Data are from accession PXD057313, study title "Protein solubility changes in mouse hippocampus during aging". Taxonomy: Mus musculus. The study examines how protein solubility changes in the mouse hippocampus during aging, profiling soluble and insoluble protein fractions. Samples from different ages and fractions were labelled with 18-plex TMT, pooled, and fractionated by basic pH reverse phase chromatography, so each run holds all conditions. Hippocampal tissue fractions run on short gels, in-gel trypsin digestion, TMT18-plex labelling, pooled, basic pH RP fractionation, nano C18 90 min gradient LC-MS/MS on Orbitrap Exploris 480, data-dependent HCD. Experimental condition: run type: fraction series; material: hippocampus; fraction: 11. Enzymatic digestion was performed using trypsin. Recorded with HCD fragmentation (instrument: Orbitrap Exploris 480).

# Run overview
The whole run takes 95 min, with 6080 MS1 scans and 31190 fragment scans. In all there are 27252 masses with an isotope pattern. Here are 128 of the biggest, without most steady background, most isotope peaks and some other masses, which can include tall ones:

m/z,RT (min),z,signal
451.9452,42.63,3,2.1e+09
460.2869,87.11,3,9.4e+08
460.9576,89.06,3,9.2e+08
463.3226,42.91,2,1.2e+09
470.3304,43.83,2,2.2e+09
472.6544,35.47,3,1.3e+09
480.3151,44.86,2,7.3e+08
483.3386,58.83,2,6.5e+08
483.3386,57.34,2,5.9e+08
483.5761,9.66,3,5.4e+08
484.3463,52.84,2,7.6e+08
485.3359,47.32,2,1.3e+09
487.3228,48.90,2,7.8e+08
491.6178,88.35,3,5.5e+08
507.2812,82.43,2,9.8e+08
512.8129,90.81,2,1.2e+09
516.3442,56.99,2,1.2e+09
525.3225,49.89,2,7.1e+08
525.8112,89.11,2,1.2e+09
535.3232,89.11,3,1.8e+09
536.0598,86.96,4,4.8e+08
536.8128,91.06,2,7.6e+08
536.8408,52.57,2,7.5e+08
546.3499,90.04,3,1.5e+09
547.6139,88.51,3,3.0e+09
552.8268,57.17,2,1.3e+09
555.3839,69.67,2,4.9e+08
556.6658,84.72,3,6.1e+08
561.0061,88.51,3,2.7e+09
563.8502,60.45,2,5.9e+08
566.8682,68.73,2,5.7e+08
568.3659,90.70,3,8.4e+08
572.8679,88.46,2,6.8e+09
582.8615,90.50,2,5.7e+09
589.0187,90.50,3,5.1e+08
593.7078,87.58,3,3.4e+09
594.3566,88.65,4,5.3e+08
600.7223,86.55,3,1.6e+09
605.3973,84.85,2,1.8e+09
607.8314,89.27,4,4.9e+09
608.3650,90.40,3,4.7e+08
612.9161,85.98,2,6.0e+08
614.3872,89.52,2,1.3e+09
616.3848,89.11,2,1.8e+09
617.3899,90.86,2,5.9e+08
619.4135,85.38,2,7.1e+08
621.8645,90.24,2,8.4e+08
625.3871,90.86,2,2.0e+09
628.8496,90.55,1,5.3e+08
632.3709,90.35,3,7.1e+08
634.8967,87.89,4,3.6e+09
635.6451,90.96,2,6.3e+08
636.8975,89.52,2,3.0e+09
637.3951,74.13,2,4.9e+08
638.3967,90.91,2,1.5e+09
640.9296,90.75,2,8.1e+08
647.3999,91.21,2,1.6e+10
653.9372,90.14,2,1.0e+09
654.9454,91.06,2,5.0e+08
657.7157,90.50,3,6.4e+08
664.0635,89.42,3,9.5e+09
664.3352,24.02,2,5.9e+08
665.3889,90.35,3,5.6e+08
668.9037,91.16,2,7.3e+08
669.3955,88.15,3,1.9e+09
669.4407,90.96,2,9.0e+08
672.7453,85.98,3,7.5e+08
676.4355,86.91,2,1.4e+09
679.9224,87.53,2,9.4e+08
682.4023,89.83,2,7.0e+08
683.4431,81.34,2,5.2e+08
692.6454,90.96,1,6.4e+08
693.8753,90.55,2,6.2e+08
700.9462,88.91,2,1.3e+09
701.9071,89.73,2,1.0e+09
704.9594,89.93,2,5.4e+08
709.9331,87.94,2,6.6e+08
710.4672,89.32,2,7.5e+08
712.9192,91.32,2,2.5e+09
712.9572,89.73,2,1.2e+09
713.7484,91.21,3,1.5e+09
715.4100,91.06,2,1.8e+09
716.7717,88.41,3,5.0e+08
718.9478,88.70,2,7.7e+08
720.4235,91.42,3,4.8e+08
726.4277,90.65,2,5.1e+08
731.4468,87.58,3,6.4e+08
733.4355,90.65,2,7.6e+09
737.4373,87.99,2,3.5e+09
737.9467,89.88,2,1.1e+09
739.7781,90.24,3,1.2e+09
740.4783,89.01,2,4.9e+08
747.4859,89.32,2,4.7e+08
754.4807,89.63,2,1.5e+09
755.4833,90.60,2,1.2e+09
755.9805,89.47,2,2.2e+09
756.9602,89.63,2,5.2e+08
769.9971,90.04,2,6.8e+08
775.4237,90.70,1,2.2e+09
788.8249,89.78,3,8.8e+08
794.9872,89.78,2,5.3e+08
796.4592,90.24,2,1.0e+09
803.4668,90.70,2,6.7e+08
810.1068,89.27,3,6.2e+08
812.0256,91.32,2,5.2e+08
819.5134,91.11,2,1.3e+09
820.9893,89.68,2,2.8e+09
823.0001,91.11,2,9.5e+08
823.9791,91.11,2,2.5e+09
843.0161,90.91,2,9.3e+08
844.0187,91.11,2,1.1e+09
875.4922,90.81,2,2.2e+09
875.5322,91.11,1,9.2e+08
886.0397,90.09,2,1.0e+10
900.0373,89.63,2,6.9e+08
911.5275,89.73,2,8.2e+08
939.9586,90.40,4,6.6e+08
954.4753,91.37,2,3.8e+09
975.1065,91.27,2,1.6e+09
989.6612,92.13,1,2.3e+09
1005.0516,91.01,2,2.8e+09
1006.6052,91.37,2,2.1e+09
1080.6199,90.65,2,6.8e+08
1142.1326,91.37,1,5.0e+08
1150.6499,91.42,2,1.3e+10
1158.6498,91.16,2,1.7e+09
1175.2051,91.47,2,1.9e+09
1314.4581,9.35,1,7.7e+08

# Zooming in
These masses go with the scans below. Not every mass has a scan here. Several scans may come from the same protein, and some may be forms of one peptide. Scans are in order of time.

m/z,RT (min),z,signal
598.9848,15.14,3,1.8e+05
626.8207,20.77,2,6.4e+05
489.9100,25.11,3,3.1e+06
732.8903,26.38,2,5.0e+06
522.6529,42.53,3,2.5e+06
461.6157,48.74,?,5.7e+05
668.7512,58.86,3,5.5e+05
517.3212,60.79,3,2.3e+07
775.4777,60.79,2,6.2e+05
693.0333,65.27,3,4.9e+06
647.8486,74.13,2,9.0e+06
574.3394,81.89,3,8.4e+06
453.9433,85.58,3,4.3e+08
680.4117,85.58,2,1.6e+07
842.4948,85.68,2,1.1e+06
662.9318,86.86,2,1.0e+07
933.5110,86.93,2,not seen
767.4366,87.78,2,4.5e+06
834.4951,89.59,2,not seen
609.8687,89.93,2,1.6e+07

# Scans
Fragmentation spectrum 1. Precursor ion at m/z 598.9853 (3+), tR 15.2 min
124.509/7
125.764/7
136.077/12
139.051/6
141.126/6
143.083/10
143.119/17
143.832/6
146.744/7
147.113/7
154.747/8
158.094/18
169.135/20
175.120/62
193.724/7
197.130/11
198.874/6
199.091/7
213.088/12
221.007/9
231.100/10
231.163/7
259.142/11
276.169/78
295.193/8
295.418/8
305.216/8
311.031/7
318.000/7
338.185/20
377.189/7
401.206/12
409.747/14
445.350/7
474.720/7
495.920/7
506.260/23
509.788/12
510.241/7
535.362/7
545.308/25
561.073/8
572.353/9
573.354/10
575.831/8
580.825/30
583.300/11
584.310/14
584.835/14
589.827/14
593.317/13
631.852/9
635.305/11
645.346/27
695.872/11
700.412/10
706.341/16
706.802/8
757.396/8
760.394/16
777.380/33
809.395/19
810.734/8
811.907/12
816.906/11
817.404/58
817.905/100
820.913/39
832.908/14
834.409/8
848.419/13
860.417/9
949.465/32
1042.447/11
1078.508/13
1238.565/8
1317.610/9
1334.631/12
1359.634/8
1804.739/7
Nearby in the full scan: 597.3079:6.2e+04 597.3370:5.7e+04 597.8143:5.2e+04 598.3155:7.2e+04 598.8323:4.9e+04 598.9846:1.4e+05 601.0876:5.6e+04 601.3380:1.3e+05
Peak annotations: y2 276.169; y1 175.120; y7 777.380; y9 949.465; b8^2 580.825; b9^2 645.346; b7^2 545.308; y4 506.260; y1-NH3 158.094; y6 706.341; b11^2 760.394; y8 848.419; y10 1078.508; b6^2 509.788; internal ET-H2O 213.088; y12 1334.631; b10^2 695.872; y2-NH3 259.142; y5 635.305; b3-NH3 700.412; internal ET 231.100; internal AA 143.083; y12-NH3 1317.610; b2-NH3 572.353; cleaved tag 305.216; b2^2 295.193; b1^2 231.163
Ranked matches: {"[TMTpro]-RQQETAAAETETR": "99%"}
Source protein: Neurosecretory protein VGF (Vgf, Q0VGU4)

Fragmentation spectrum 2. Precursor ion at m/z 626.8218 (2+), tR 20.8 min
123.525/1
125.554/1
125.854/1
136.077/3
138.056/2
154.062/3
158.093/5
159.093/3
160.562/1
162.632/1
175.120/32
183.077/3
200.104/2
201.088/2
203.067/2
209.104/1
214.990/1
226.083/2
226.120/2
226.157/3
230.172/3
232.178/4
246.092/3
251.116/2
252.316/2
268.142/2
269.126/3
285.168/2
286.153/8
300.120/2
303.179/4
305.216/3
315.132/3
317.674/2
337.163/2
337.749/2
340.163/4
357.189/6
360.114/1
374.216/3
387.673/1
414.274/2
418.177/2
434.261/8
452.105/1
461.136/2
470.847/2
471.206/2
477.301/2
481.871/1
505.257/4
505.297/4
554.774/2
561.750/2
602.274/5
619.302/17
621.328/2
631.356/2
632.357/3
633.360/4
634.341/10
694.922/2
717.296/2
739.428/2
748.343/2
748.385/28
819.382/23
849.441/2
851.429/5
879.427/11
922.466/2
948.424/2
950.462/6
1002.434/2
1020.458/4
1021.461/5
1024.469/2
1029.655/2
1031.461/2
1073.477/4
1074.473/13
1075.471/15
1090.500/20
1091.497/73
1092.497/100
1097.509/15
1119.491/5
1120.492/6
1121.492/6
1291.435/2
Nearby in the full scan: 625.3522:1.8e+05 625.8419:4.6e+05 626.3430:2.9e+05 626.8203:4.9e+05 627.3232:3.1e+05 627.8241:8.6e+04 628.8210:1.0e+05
Peak annotations: y1 175.120; b4 748.385; y7 819.382; y5 619.302; b5 879.427; b3 634.341; b1 434.261; y2-NH3 286.153; b6 950.462; y3-NH3 357.189; a5 851.429; y5-NH3 602.274; y1-NH3 158.093; y2 303.179; y4 505.257; b2 505.297; cleaved tag 305.216; y3 374.216; internal AEN 315.132; y6 748.343; a6 922.466; a2 477.301; y2-H2O 285.168
Ranked matches: {"[TMTpro]-EAENMAQR": "99%"}
Source protein: Tuftelin-interacting protein 11 (Tfip11, Q9ERA6)

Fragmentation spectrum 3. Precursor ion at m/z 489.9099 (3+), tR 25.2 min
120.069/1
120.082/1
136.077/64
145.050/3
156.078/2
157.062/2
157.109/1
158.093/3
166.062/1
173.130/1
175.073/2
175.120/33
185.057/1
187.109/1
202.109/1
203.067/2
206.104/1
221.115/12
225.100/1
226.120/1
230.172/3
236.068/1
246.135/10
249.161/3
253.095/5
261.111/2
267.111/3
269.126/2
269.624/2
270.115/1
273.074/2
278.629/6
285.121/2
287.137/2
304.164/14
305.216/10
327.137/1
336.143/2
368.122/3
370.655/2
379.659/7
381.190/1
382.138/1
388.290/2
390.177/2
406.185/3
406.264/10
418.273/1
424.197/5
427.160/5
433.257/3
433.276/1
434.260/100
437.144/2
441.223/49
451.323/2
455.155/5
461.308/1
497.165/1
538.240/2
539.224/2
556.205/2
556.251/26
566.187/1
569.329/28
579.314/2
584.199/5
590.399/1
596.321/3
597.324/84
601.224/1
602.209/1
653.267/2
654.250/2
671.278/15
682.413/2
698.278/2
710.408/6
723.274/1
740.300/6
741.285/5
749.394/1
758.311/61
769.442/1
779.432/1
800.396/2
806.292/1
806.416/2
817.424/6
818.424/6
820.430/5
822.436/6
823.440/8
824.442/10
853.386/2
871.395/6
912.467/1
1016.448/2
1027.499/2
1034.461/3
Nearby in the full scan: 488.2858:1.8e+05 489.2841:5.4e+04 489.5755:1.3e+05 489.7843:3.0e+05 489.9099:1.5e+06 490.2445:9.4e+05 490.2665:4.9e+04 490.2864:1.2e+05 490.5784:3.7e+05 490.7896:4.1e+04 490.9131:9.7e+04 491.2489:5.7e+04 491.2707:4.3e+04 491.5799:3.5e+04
Peak annotations: b1 434.260; b2 597.324; immonium Y 136.077; y6 758.311; y3 441.223; y1 175.120; a2 569.329; y4 556.251; y5 671.278; y2 304.164; y3^2 221.115; cleaved tag 305.216; a1 406.264; y6^2 379.659; y7 871.395; y6-H2O 740.300; y4^2 278.629; b3 710.408; y3-NH3 424.197; internal DH 253.095; y6-NH3 741.285; internal SDDH 455.155; y8 1034.461; internal HE 267.111; y1-NH3 158.093; internal DDH 368.122; y4-H2O^2 269.624; y5-H2O 653.267; internal SD 203.067; y4-NH3 539.224; y4-H2O 538.240; internal SD-CO 175.073; y5-NH3 654.250; y2-NH3 287.137; b2-H2O 579.314; y6-H2O^2 370.655; y7-H2O 853.386; b6 1027.499; a3 682.413; y8-H2O 1016.448; y5^2 336.143; internal DHE 382.138; internal DH-CO 225.100; internal DDHE 497.165; b5 912.467; y5-H2O^2 327.137; y4-NH3^2 270.115; internal SD-H2O 185.057; y1-H2O 157.109; b4-H2O 779.432
Ranked matches: {"[TMTpro]-EYISDDHER": "99%"}
Source protein: E3 ubiquitin-protein ligase UBR1 (Ubr1, O70481)

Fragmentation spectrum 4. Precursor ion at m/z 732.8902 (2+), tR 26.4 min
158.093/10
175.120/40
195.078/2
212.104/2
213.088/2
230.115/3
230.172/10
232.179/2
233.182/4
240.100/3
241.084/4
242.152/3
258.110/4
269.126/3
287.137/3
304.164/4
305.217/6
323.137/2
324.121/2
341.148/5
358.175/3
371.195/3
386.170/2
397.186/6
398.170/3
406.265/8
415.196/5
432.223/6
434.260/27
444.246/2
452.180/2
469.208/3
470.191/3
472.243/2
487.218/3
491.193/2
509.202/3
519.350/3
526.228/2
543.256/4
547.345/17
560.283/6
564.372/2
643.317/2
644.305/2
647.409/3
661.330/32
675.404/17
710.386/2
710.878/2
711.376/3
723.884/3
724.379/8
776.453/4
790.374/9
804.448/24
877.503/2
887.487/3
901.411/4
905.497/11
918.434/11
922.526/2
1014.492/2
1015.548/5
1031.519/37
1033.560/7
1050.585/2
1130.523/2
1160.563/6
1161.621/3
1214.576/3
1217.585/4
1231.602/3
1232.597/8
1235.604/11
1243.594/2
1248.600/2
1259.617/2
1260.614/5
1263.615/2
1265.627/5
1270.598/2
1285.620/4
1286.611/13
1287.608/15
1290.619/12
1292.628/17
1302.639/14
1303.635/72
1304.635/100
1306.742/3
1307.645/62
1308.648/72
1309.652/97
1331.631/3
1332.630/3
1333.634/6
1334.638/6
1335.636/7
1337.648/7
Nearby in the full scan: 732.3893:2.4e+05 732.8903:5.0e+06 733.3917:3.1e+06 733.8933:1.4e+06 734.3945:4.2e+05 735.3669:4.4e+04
Peak annotations: y1 175.120; y8 1031.519; y5 661.330; b1 434.260; b4 804.448; b3 675.404; b2 547.345; b5 905.497; y7 918.434; y1-NH3 158.093; y6 790.374; p-NH3^2 724.379; a1 406.265; b6 1033.560; cleaved tag 305.217; y4 560.283; y3 432.223; b6-H2O 1015.548; y3-NH3 415.196; y4-NH3 543.256; a4 776.453; y7-NH3 901.411; y2 304.164; b5-H2O 887.487; p-H2O^2 723.884; y2-NH3 287.137; internal QETQ 487.218; a2 519.350; a3 647.409; internal TQQ 358.175; b7 1161.621; internal LQE 371.195; y5-NH3 644.305; y5-H2O 643.317; a5 877.503; y8-NH3 1014.492; internal QQE 386.170; internal LQET 472.243
Ranked matches: {"[TMTpro]-ELQETQQER": "99%"}
Source protein: Neurosecretory protein VGF (Vgf, Q0VGU4)

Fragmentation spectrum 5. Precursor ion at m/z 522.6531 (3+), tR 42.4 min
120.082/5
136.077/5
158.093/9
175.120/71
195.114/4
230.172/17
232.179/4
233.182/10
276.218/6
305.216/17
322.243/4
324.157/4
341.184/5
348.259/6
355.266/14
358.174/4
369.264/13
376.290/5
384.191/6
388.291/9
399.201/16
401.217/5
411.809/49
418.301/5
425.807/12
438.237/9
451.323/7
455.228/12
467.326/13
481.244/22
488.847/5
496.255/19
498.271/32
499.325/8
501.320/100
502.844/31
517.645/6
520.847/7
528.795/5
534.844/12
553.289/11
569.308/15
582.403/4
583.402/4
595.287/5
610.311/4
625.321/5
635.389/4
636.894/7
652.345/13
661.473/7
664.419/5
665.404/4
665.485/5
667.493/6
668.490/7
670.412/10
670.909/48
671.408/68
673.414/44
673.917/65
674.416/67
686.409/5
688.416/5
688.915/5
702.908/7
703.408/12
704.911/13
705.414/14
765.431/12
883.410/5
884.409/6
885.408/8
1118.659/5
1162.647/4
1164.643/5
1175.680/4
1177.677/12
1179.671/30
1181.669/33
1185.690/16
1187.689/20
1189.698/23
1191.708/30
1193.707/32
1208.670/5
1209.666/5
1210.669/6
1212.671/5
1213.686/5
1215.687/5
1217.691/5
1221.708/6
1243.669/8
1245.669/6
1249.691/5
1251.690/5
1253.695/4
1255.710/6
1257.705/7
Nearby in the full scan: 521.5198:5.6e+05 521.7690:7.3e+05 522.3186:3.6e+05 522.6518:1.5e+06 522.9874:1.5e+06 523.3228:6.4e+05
Peak annotations: p-CH4SO^3 501.320; y1 175.120; y4 498.271; y4-NH3 481.244; cleaved tag 305.216; y5 569.308; y6-CH4SO 652.345; b1^2 369.264; y7-CH4SO 765.431; b4^2 534.844; b2^2 425.807; y1-NH3 158.093; b3^2 499.325; y3-NH3 384.191; y3 401.217
Ranked matches: {"[TMTpro]-K[TMTpro]IM[Oxidation]APPER": "90%"}
Source protein: Capping protein inhibiting regulator of actin like (Cracdl, E9Q3M9)

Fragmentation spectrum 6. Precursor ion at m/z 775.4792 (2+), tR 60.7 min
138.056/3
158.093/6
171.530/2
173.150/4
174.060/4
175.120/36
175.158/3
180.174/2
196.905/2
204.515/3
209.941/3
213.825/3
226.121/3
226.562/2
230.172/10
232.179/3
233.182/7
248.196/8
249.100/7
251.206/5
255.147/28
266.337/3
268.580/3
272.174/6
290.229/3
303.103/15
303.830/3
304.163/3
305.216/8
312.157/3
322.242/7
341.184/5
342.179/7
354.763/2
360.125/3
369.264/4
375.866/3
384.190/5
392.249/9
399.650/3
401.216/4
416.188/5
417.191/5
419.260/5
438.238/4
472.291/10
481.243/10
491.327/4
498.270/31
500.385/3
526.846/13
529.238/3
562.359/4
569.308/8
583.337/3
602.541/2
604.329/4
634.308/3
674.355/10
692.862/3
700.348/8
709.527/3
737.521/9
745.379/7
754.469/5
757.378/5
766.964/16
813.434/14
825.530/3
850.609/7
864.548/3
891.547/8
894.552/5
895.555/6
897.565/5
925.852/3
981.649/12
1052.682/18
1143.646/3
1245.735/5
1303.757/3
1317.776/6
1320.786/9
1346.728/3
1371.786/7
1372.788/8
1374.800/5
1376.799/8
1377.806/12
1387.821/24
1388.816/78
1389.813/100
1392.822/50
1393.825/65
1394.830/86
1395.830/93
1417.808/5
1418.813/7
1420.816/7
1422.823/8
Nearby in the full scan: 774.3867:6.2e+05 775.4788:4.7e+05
Relative to scan 5, this peptide measures about 15.99 Da lighter. The peaks in common include that scan's y1, y3, y4 and y5. Shifted by that mass, divided by the ion's charge: that scan's b4^2 to 526.846.
Peak annotations: y1 175.120; y4 498.270; b4 1052.682; p-NH3^2 766.964; y7 813.434; b4^2 526.846; b3 981.649; y4-NH3 481.243; b1 737.521; cleaved tag 305.216; y6 700.348; y5 569.308; b2 850.609; y1-NH3 158.093; y3-NH3 384.190; y3 401.216; a1 709.527; y2 304.163
Ranked matches: {"[TMTpro]-K[TMTpro]IMAPPER": "99%"}
Source protein: Capping protein inhibiting regulator of actin like (Cracdl, E9Q3M9)

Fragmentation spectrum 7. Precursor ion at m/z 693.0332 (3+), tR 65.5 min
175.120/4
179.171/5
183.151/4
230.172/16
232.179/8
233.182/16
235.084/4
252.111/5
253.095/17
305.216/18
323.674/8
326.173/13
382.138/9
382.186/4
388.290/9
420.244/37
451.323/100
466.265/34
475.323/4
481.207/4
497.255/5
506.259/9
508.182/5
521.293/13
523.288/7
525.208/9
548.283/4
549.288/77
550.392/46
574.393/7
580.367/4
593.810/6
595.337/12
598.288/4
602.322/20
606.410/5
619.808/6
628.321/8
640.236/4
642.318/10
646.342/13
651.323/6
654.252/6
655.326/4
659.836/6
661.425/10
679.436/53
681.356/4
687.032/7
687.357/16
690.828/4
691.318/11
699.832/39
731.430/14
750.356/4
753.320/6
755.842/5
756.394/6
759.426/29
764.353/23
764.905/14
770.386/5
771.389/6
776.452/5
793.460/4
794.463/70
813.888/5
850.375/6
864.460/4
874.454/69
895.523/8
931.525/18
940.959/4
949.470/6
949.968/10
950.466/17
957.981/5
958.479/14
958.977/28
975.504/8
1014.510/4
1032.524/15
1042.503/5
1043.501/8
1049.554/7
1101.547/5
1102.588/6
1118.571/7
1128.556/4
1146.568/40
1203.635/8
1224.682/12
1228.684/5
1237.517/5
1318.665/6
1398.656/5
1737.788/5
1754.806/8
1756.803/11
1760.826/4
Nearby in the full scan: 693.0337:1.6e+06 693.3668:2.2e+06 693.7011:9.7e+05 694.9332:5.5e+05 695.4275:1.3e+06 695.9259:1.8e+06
Peak annotations: y1 451.323; b2 549.288; y4 794.463; b5 874.454; y3 679.436; y2 550.392; b8 1146.568; b10^2 699.832; b1 420.244; y5^2 466.265; b4 759.426; b11^2 764.353; y8^2 602.322; y5 931.525; cleaved tag 305.216; internal HD 253.095; p-NH3^3 687.357; b7 1032.524; a4 731.430; y11^2 764.905; a2 521.293; internal PID 326.173; b3 646.342; b10-NH3^2 691.318; y3-H2O 661.425; b9^2 642.318; internal HDE 382.138; y8 1203.635; b6 975.504; y6^2 523.288; a8 1118.571; p-H2O^3 687.032; y11-NH3^2 756.394; y9^2 659.836; y8-NH3^2 593.810; y9 1318.665; y7 1102.588; y9-NH3^2 651.323; b12^2 813.888; b11-NH3^2 755.842; y4-H2O 776.452; b10 1398.656; internal NH 252.111; b10-H2O^2 690.828; b8-H2O 1128.556; internal HDEV 481.207; internal PIDTGN 598.288; b7-H2O 1014.510
Ranked matches: {"[TMTpro]-DEPIDTGNHDEVK[TMTpro]": "99%"}
Source protein: Nesprin-1 (Syne1, Q6ZWR6)

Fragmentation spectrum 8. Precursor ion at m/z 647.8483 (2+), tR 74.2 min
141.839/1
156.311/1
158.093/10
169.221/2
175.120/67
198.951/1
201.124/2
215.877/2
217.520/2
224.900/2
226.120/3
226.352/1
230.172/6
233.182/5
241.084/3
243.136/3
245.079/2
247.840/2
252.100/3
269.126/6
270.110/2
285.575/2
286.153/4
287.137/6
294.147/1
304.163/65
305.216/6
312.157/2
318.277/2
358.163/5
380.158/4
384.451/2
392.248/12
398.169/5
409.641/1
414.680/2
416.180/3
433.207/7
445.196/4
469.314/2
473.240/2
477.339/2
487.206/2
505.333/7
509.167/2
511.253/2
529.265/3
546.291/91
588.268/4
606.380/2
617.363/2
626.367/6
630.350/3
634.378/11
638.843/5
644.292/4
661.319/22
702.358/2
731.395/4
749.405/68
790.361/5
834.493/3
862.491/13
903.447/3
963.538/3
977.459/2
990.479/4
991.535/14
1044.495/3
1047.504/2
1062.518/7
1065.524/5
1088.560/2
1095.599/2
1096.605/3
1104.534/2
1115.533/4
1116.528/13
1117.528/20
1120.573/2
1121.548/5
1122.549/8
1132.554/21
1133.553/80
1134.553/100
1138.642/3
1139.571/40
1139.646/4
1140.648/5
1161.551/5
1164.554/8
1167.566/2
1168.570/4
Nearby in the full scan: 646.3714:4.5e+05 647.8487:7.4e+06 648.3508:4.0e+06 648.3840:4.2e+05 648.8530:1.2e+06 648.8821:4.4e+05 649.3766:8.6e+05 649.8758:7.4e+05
Peak annotations: y4 546.291; b4 749.405; y1 175.120; y2 304.163; y5 661.319; b6 991.535; b5 862.491; b1 392.248; b3 634.378; y1-NH3 158.093; y3 433.207; b2 505.333; y2-NH3 287.137; cleaved tag 305.216; y6 790.361; internal IED 358.163; p-H2O^2 638.843; y5-NH3 644.292; y2-H2O 286.153; b4-H2O 731.395; y7 903.447; internal IE 243.136; a5 834.493; y4-NH3 529.265; y3-NH3 416.180; a6 963.538; b7 1120.573; a2 477.339; internal ED 245.079; a3 606.380; internal EDIE 487.206
Ranked matches: {"[TMTpro]-SIEDIEER": "99%"}
Source protein: Nesprin-1 (Syne1, Q6ZWR6)

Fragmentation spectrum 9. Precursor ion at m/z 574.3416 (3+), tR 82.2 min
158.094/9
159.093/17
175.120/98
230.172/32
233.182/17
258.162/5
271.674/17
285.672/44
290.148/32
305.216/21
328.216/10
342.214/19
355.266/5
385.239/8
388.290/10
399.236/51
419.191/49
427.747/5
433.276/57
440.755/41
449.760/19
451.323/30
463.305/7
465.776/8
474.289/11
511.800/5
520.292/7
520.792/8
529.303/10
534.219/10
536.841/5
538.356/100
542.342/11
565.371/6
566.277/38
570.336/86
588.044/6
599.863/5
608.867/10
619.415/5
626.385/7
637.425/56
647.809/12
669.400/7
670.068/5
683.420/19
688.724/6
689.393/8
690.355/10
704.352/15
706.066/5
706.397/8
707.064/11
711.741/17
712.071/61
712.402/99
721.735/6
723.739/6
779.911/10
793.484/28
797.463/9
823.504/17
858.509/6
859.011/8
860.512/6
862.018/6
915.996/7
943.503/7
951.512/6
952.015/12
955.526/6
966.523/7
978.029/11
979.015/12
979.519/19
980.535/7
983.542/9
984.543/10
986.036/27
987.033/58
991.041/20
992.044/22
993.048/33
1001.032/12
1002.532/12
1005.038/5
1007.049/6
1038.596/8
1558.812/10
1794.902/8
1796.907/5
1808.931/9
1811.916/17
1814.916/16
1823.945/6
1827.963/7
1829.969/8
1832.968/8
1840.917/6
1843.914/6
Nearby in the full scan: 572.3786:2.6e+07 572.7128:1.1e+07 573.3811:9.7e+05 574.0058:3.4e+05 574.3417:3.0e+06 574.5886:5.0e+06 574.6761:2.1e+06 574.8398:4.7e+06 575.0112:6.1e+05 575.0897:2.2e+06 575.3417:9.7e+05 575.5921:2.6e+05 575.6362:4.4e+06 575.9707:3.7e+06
Peak annotations: y2 538.356; b2 570.336; b1 433.276; y3 637.425; b4^2 399.236; b2^2 285.672; b5-H2O^2 440.755; y1 451.323; cleaved tag 305.216; b3^2 342.214; b5^2 449.760; b3 683.420; immonium W 159.093; y4 823.504; a2 542.342; b4 797.463; y6 1038.596; y3-H2O 619.415
Ranked matches: {"[TMTpro]-QHINTWVSK[TMTpro]": "99%"}
Source protein: Leukocyte elastase inhibitor (Serpinb9, O08797)

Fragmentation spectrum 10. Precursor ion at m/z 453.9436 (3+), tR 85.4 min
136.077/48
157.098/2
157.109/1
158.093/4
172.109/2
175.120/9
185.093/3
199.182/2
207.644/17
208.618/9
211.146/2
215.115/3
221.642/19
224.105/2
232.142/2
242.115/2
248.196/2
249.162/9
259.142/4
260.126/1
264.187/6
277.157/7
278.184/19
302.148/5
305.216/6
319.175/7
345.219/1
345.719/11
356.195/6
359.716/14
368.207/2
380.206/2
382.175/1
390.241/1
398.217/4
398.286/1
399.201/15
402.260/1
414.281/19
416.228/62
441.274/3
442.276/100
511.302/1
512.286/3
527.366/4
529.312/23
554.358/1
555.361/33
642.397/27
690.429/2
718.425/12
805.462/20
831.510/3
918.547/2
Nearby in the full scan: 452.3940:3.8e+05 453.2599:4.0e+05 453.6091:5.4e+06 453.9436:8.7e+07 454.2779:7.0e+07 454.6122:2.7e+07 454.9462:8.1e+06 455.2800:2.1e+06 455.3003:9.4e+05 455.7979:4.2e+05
Peak annotations: b1 442.276; y4 416.228; immonium Y 136.077; b2 555.361; y6 642.397; y5 529.312; y7 805.462; b1^2 221.642; a1 414.281; b2^2 278.184; y4-NH3 399.201; b3^2 359.716; b3 718.425; y1 175.120; internal IY-CO 249.162; y4^2 208.618; y3 319.175; internal IY 277.157; cleaved tag 305.216; y3-NH3 302.148; y1-NH3 158.093; a2 527.366; y4-H2O 398.217; internal PS 185.093; y2-NH3 215.115; y5-NH3 512.286; b4 831.510; y2 232.142; internal PSG-H2O 224.105; internal PS-CO 157.098; a3 690.429; y8 918.547; internal LP 211.146; internal PSG 242.115; y5-H2O 511.302; internal IYL 390.241; y1-H2O 157.109
Ranked matches: {"[TMTpro]-HIYLLPSGR": "99%"}
Source protein: Aspartate aminotransferase, cytoplasmic (Got1, P05201)

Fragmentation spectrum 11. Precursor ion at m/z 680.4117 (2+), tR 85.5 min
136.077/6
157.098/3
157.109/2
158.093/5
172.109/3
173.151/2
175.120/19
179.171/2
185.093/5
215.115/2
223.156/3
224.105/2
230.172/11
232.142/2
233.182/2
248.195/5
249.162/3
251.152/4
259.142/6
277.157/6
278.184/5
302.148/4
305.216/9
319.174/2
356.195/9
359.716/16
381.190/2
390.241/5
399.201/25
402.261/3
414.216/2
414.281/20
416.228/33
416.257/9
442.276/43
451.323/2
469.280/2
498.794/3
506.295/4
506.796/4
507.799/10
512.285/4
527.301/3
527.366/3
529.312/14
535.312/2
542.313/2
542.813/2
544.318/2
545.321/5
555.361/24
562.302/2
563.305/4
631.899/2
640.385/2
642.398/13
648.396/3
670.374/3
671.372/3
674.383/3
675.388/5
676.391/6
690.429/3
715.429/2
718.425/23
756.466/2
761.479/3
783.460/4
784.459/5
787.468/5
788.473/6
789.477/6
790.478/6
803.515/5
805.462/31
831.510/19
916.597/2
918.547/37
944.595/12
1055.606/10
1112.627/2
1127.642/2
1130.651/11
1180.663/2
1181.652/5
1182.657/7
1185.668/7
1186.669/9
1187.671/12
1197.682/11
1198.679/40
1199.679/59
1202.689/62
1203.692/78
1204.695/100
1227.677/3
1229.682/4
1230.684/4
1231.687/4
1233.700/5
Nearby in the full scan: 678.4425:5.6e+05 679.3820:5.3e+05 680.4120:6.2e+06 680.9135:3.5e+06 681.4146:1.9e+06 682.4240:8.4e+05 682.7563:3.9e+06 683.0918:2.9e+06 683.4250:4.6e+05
The same neutral mass as scan 10, at another charge and at about the same time. Recurring here: scan 10's y1, y2, y3, y4, y5, y6, y7 and y8.
Peak annotations: b1 442.276; y8 918.547; y4 416.228; y7 805.462; y4-NH3 399.201; b2 555.361; b3 718.425; a1 414.281; y1 175.120; b4 831.510; y5 529.312; y6 642.398; b5 944.595; cleaved tag 305.216; b4^2 416.257; immonium Y 136.077; y1-NH3 158.093; a4 803.515; internal IYL 390.241; y5-NH3 512.285; y3-NH3 302.148; a3 690.429; a2 527.366; y3 319.174; a5 916.597; y2-NH3 215.115; y2 232.142; y1-H2O 157.109
Ranked matches: {"[TMTpro]-HIYLLPSGR": "99%"}
Source protein: Aspartate aminotransferase, cytoplasmic (Got1, P05201)

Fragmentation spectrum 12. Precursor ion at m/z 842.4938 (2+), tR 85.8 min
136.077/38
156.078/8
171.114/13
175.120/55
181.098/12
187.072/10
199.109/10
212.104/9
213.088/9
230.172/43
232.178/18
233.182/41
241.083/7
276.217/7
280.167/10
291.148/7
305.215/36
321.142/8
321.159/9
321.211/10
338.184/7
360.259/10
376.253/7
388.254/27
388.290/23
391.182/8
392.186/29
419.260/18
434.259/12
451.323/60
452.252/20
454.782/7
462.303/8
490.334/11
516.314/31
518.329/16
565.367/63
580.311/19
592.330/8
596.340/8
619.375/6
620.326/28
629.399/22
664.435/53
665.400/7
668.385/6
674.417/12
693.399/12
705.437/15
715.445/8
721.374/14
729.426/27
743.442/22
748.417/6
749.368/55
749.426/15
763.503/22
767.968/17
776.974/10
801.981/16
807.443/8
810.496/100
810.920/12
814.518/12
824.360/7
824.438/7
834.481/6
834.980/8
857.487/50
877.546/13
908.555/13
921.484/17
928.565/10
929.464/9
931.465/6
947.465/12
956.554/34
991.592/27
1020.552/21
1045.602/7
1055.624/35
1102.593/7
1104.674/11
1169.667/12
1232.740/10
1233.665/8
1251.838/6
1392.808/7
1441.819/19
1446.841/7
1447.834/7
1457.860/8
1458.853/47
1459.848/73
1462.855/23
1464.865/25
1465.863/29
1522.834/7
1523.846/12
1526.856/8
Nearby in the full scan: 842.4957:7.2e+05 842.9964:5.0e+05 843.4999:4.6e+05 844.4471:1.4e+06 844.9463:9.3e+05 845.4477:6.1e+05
Peak annotations: p-CH4SO^2 810.496; y2 565.367; y1 451.323; y3 664.435; b5-CH4SO 857.487; cleaved tag 305.215; b7-CH4SO 1055.624; b6-CH4SO 956.554; b2-CH4SO 516.314; y6 991.592; b4-CH4SO 743.442; b3-CH4SO 629.399; y4 763.503; b6 1020.552; b1 452.252; b2 580.311; b5 921.484; y5 877.546; b3 693.399; b8-CH4SO 1169.667; y7 1104.674; y8 1232.740; b4 807.443; b8 1233.665; b7-NH3 1102.593; a3 665.400
Ranked matches: {"[TMTpro]-M[Oxidation]QLNNVVNK[TMTpro]": "99%"}
Source protein: Nesprin-1 (Syne1, Q6ZWR6)

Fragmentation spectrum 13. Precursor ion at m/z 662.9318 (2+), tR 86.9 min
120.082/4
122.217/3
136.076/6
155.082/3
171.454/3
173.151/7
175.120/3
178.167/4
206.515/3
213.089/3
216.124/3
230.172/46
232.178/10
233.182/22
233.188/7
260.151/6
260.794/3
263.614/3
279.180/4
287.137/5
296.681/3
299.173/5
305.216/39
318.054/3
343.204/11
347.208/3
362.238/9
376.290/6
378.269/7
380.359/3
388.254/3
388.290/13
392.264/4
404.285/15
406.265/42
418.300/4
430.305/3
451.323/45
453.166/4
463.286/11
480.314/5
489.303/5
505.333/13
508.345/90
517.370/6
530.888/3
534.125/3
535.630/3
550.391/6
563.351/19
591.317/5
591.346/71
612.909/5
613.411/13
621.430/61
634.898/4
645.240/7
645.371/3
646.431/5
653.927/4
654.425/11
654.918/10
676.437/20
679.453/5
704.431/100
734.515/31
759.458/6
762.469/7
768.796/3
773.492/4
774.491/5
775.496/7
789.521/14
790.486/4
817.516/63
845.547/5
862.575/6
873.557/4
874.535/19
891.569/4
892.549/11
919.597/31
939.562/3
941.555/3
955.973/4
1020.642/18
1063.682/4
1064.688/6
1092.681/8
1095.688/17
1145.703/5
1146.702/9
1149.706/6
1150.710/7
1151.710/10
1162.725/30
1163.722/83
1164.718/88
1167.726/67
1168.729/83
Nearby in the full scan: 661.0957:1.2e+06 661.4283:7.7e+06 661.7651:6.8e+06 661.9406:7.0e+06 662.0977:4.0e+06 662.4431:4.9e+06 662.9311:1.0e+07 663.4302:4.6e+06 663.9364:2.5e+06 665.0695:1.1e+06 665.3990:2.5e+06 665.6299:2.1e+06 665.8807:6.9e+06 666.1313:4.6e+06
Peak annotations: b4 704.431; y2 508.345; b3 591.346; b5 817.516; y3 621.430; y1 451.323; b1 406.265; cleaved tag 305.216; y6 919.597; y4 734.515; a4 676.437; a3 563.351; b6 874.535; a5 789.521; b2 463.286; a1 378.269; y5 862.575; y5-NH3 845.547; internal GQL 299.173; p-H2O^2 653.927
Ranked matches: {"[TMTpro]-TGQLLGK[TMTpro]": "99%"}
Source protein: Cell surface glycoprotein MUC18 (Mcam, Q8R2Y2)

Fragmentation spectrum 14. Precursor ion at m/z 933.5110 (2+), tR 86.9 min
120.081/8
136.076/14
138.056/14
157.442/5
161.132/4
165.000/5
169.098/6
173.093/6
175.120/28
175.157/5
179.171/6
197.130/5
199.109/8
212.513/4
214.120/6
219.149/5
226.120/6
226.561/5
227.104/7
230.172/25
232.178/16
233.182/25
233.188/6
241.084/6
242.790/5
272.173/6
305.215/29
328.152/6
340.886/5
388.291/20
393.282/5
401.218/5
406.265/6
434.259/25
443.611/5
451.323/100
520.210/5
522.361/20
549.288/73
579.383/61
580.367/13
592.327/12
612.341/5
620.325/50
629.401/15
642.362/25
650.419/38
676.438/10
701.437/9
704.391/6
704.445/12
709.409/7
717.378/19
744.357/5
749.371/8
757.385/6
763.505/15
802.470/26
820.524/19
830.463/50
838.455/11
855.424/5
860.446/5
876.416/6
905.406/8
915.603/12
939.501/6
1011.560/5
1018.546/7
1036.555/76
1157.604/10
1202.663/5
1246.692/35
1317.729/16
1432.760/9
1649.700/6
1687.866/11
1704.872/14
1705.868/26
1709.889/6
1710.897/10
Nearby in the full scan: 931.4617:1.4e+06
Peak annotations: y1 451.323; y6 1036.555; b2 549.288; b5 830.463; b3 620.325; y8 1246.692; cleaved tag 305.215; a5 802.470; b1 434.259; b4 717.378; y9 1317.729; y2 580.367; a3 592.327; y4 838.455; b8 1157.604; y10 1432.760; internal PT 199.109; y6-H2O 1018.546; y3 709.409; internal PTE 328.152; internal AP 169.098; a1 406.265; y5 939.501
Ranked matches: {"[TMTpro]-EDAPLPTEEEK[TMTpro]": "99%"}
Source protein: Rap guanine nucleotide exchange factor 4 (Rapgef4, Q9EQZ6)

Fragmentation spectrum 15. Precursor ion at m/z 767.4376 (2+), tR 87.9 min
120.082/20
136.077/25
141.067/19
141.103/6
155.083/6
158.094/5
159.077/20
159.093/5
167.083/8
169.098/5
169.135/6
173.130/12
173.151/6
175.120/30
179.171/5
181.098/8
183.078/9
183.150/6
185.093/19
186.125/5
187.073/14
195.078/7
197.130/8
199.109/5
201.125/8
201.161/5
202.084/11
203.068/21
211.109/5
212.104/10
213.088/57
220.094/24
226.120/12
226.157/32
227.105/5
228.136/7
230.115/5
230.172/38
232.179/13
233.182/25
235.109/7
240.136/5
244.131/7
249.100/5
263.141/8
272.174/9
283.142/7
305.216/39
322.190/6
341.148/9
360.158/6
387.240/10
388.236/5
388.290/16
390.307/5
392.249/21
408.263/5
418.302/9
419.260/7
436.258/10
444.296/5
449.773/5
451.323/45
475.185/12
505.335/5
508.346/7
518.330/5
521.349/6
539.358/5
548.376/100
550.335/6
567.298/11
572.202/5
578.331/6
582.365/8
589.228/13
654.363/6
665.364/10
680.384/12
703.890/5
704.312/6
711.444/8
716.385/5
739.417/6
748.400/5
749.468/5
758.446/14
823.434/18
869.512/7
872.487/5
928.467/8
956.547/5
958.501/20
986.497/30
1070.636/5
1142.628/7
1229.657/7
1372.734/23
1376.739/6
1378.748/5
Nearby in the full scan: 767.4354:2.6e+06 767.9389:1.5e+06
Peak annotations: y2 548.376; y1 451.323; cleaved tag 305.216; b6 986.497; immonium Y 136.077; b1 392.249; a6 958.501; b5 823.434; b3 665.364; y3 711.444; y5 869.512; y7 1142.628; b2 578.331; a2 550.335; y6 956.547; immonium W 159.093; b4-H2O 748.400
Ranked matches: {"[TMTpro]-SWSTGYPK[TMTpro]": "95%"}
Source protein: Noelin-3 (Olfm3, P63056)

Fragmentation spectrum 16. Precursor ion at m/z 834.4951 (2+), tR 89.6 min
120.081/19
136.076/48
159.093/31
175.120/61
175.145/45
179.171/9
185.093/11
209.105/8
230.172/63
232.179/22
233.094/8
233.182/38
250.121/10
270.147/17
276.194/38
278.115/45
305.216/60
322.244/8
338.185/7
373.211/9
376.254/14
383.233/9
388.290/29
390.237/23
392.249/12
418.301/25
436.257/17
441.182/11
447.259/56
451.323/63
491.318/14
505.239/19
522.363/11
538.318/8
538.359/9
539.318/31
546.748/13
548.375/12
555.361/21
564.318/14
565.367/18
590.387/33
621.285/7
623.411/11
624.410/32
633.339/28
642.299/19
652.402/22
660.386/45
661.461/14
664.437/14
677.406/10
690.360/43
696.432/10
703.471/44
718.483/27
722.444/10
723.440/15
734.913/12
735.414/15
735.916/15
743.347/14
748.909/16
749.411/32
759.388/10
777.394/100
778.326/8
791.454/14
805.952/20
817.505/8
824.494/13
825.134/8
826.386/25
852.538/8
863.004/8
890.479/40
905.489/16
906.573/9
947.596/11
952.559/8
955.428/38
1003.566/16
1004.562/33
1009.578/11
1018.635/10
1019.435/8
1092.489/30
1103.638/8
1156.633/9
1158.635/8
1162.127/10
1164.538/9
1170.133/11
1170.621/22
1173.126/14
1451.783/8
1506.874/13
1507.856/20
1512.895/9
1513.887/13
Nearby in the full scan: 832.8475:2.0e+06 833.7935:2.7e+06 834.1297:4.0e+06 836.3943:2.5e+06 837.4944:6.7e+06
Compared with scan 12, this peptide measures about 16.00 Da lighter. Recurring here: scan 12's y1, y2 and y3. Shifted by that mass: that scan's b1 to 436.257, b2 to 564.318, b3 to 677.406, b4 to 791.454, b5 to 905.489.
Peak annotations: y1 451.323; cleaved tag 305.216; b3-NH3 660.386; b6 1004.562; y2 565.367; b1 436.257; b5 905.489; b4 791.454; b2 564.318; y3 664.437; b3 677.406; b7 1103.638
Ranked matches: {"[TMTpro]-MQLNNVVNK[TMTpro]": "90%"}
Source protein: Nesprin-1 (Syne1, Q6ZWR6)

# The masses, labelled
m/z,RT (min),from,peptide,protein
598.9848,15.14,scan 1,[TMTpro]-RQQETAAAETETR,Vgf
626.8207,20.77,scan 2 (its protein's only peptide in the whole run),[TMTpro]-EAENMAQR,Tfip11 (rests on one peptide)
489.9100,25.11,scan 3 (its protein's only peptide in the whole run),[TMTpro]-EYISDDHER,Ubr1 (rests on one peptide)
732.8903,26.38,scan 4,[TMTpro]-ELQETQQER,Vgf
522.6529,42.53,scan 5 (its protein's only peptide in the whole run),[TMTpro]-K[TMTpro]IM[Oxidation]APPER,Cracdl (rests on one peptide)
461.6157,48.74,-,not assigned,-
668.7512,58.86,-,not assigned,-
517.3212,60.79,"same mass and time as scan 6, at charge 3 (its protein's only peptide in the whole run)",[TMTpro]-K[TMTpro]IMAPPER,Cracdl (rests on one peptide)
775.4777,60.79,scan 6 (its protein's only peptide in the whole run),[TMTpro]-K[TMTpro]IMAPPER,Cracdl (rests on one peptide)
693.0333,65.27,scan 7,[TMTpro]-DEPIDTGNHDEVK[TMTpro],Syne1
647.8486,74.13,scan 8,[TMTpro]-SIEDIEER,Syne1
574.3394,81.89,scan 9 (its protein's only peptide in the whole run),[TMTpro]-QHINTWVSK[TMTpro],Serpinb9 (rests on one peptide)
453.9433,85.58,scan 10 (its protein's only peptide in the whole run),[TMTpro]-HIYLLPSGR,Got1 (rests on one peptide)
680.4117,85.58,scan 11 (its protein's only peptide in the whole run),[TMTpro]-HIYLLPSGR,Got1 (rests on one peptide)
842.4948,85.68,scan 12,[TMTpro]-M[Oxidation]QLNNVVNK[TMTpro],Syne1
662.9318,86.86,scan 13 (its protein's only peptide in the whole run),[TMTpro]-TGQLLGK[TMTpro],Mcam (rests on one peptide)
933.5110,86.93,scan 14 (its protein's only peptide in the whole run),[TMTpro]-EDAPLPTEEEK[TMTpro],Rapgef4 (rests on one peptide)
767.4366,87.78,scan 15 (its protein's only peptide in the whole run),[TMTpro]-SWSTGYPK[TMTpro],Olfm3 (rests on one peptide)
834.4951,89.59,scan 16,[TMTpro]-MQLNNVVNK[TMTpro],Syne1
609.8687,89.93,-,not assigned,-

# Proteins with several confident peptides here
- Scans 1 and 4: 2 peptides of Neurosecretory protein VGF (Vgf, Q0VGU4). These scans cover residues 179-191 and 353-361 of its 617 residues.
- Scans 7, 8, 12 and 16: 3 peptides of Nesprin-1 (Syne1, Q6ZWR6). These scans cover residues 1152-1164, 1991-1998 and 3589-3597 of its 8799 residues.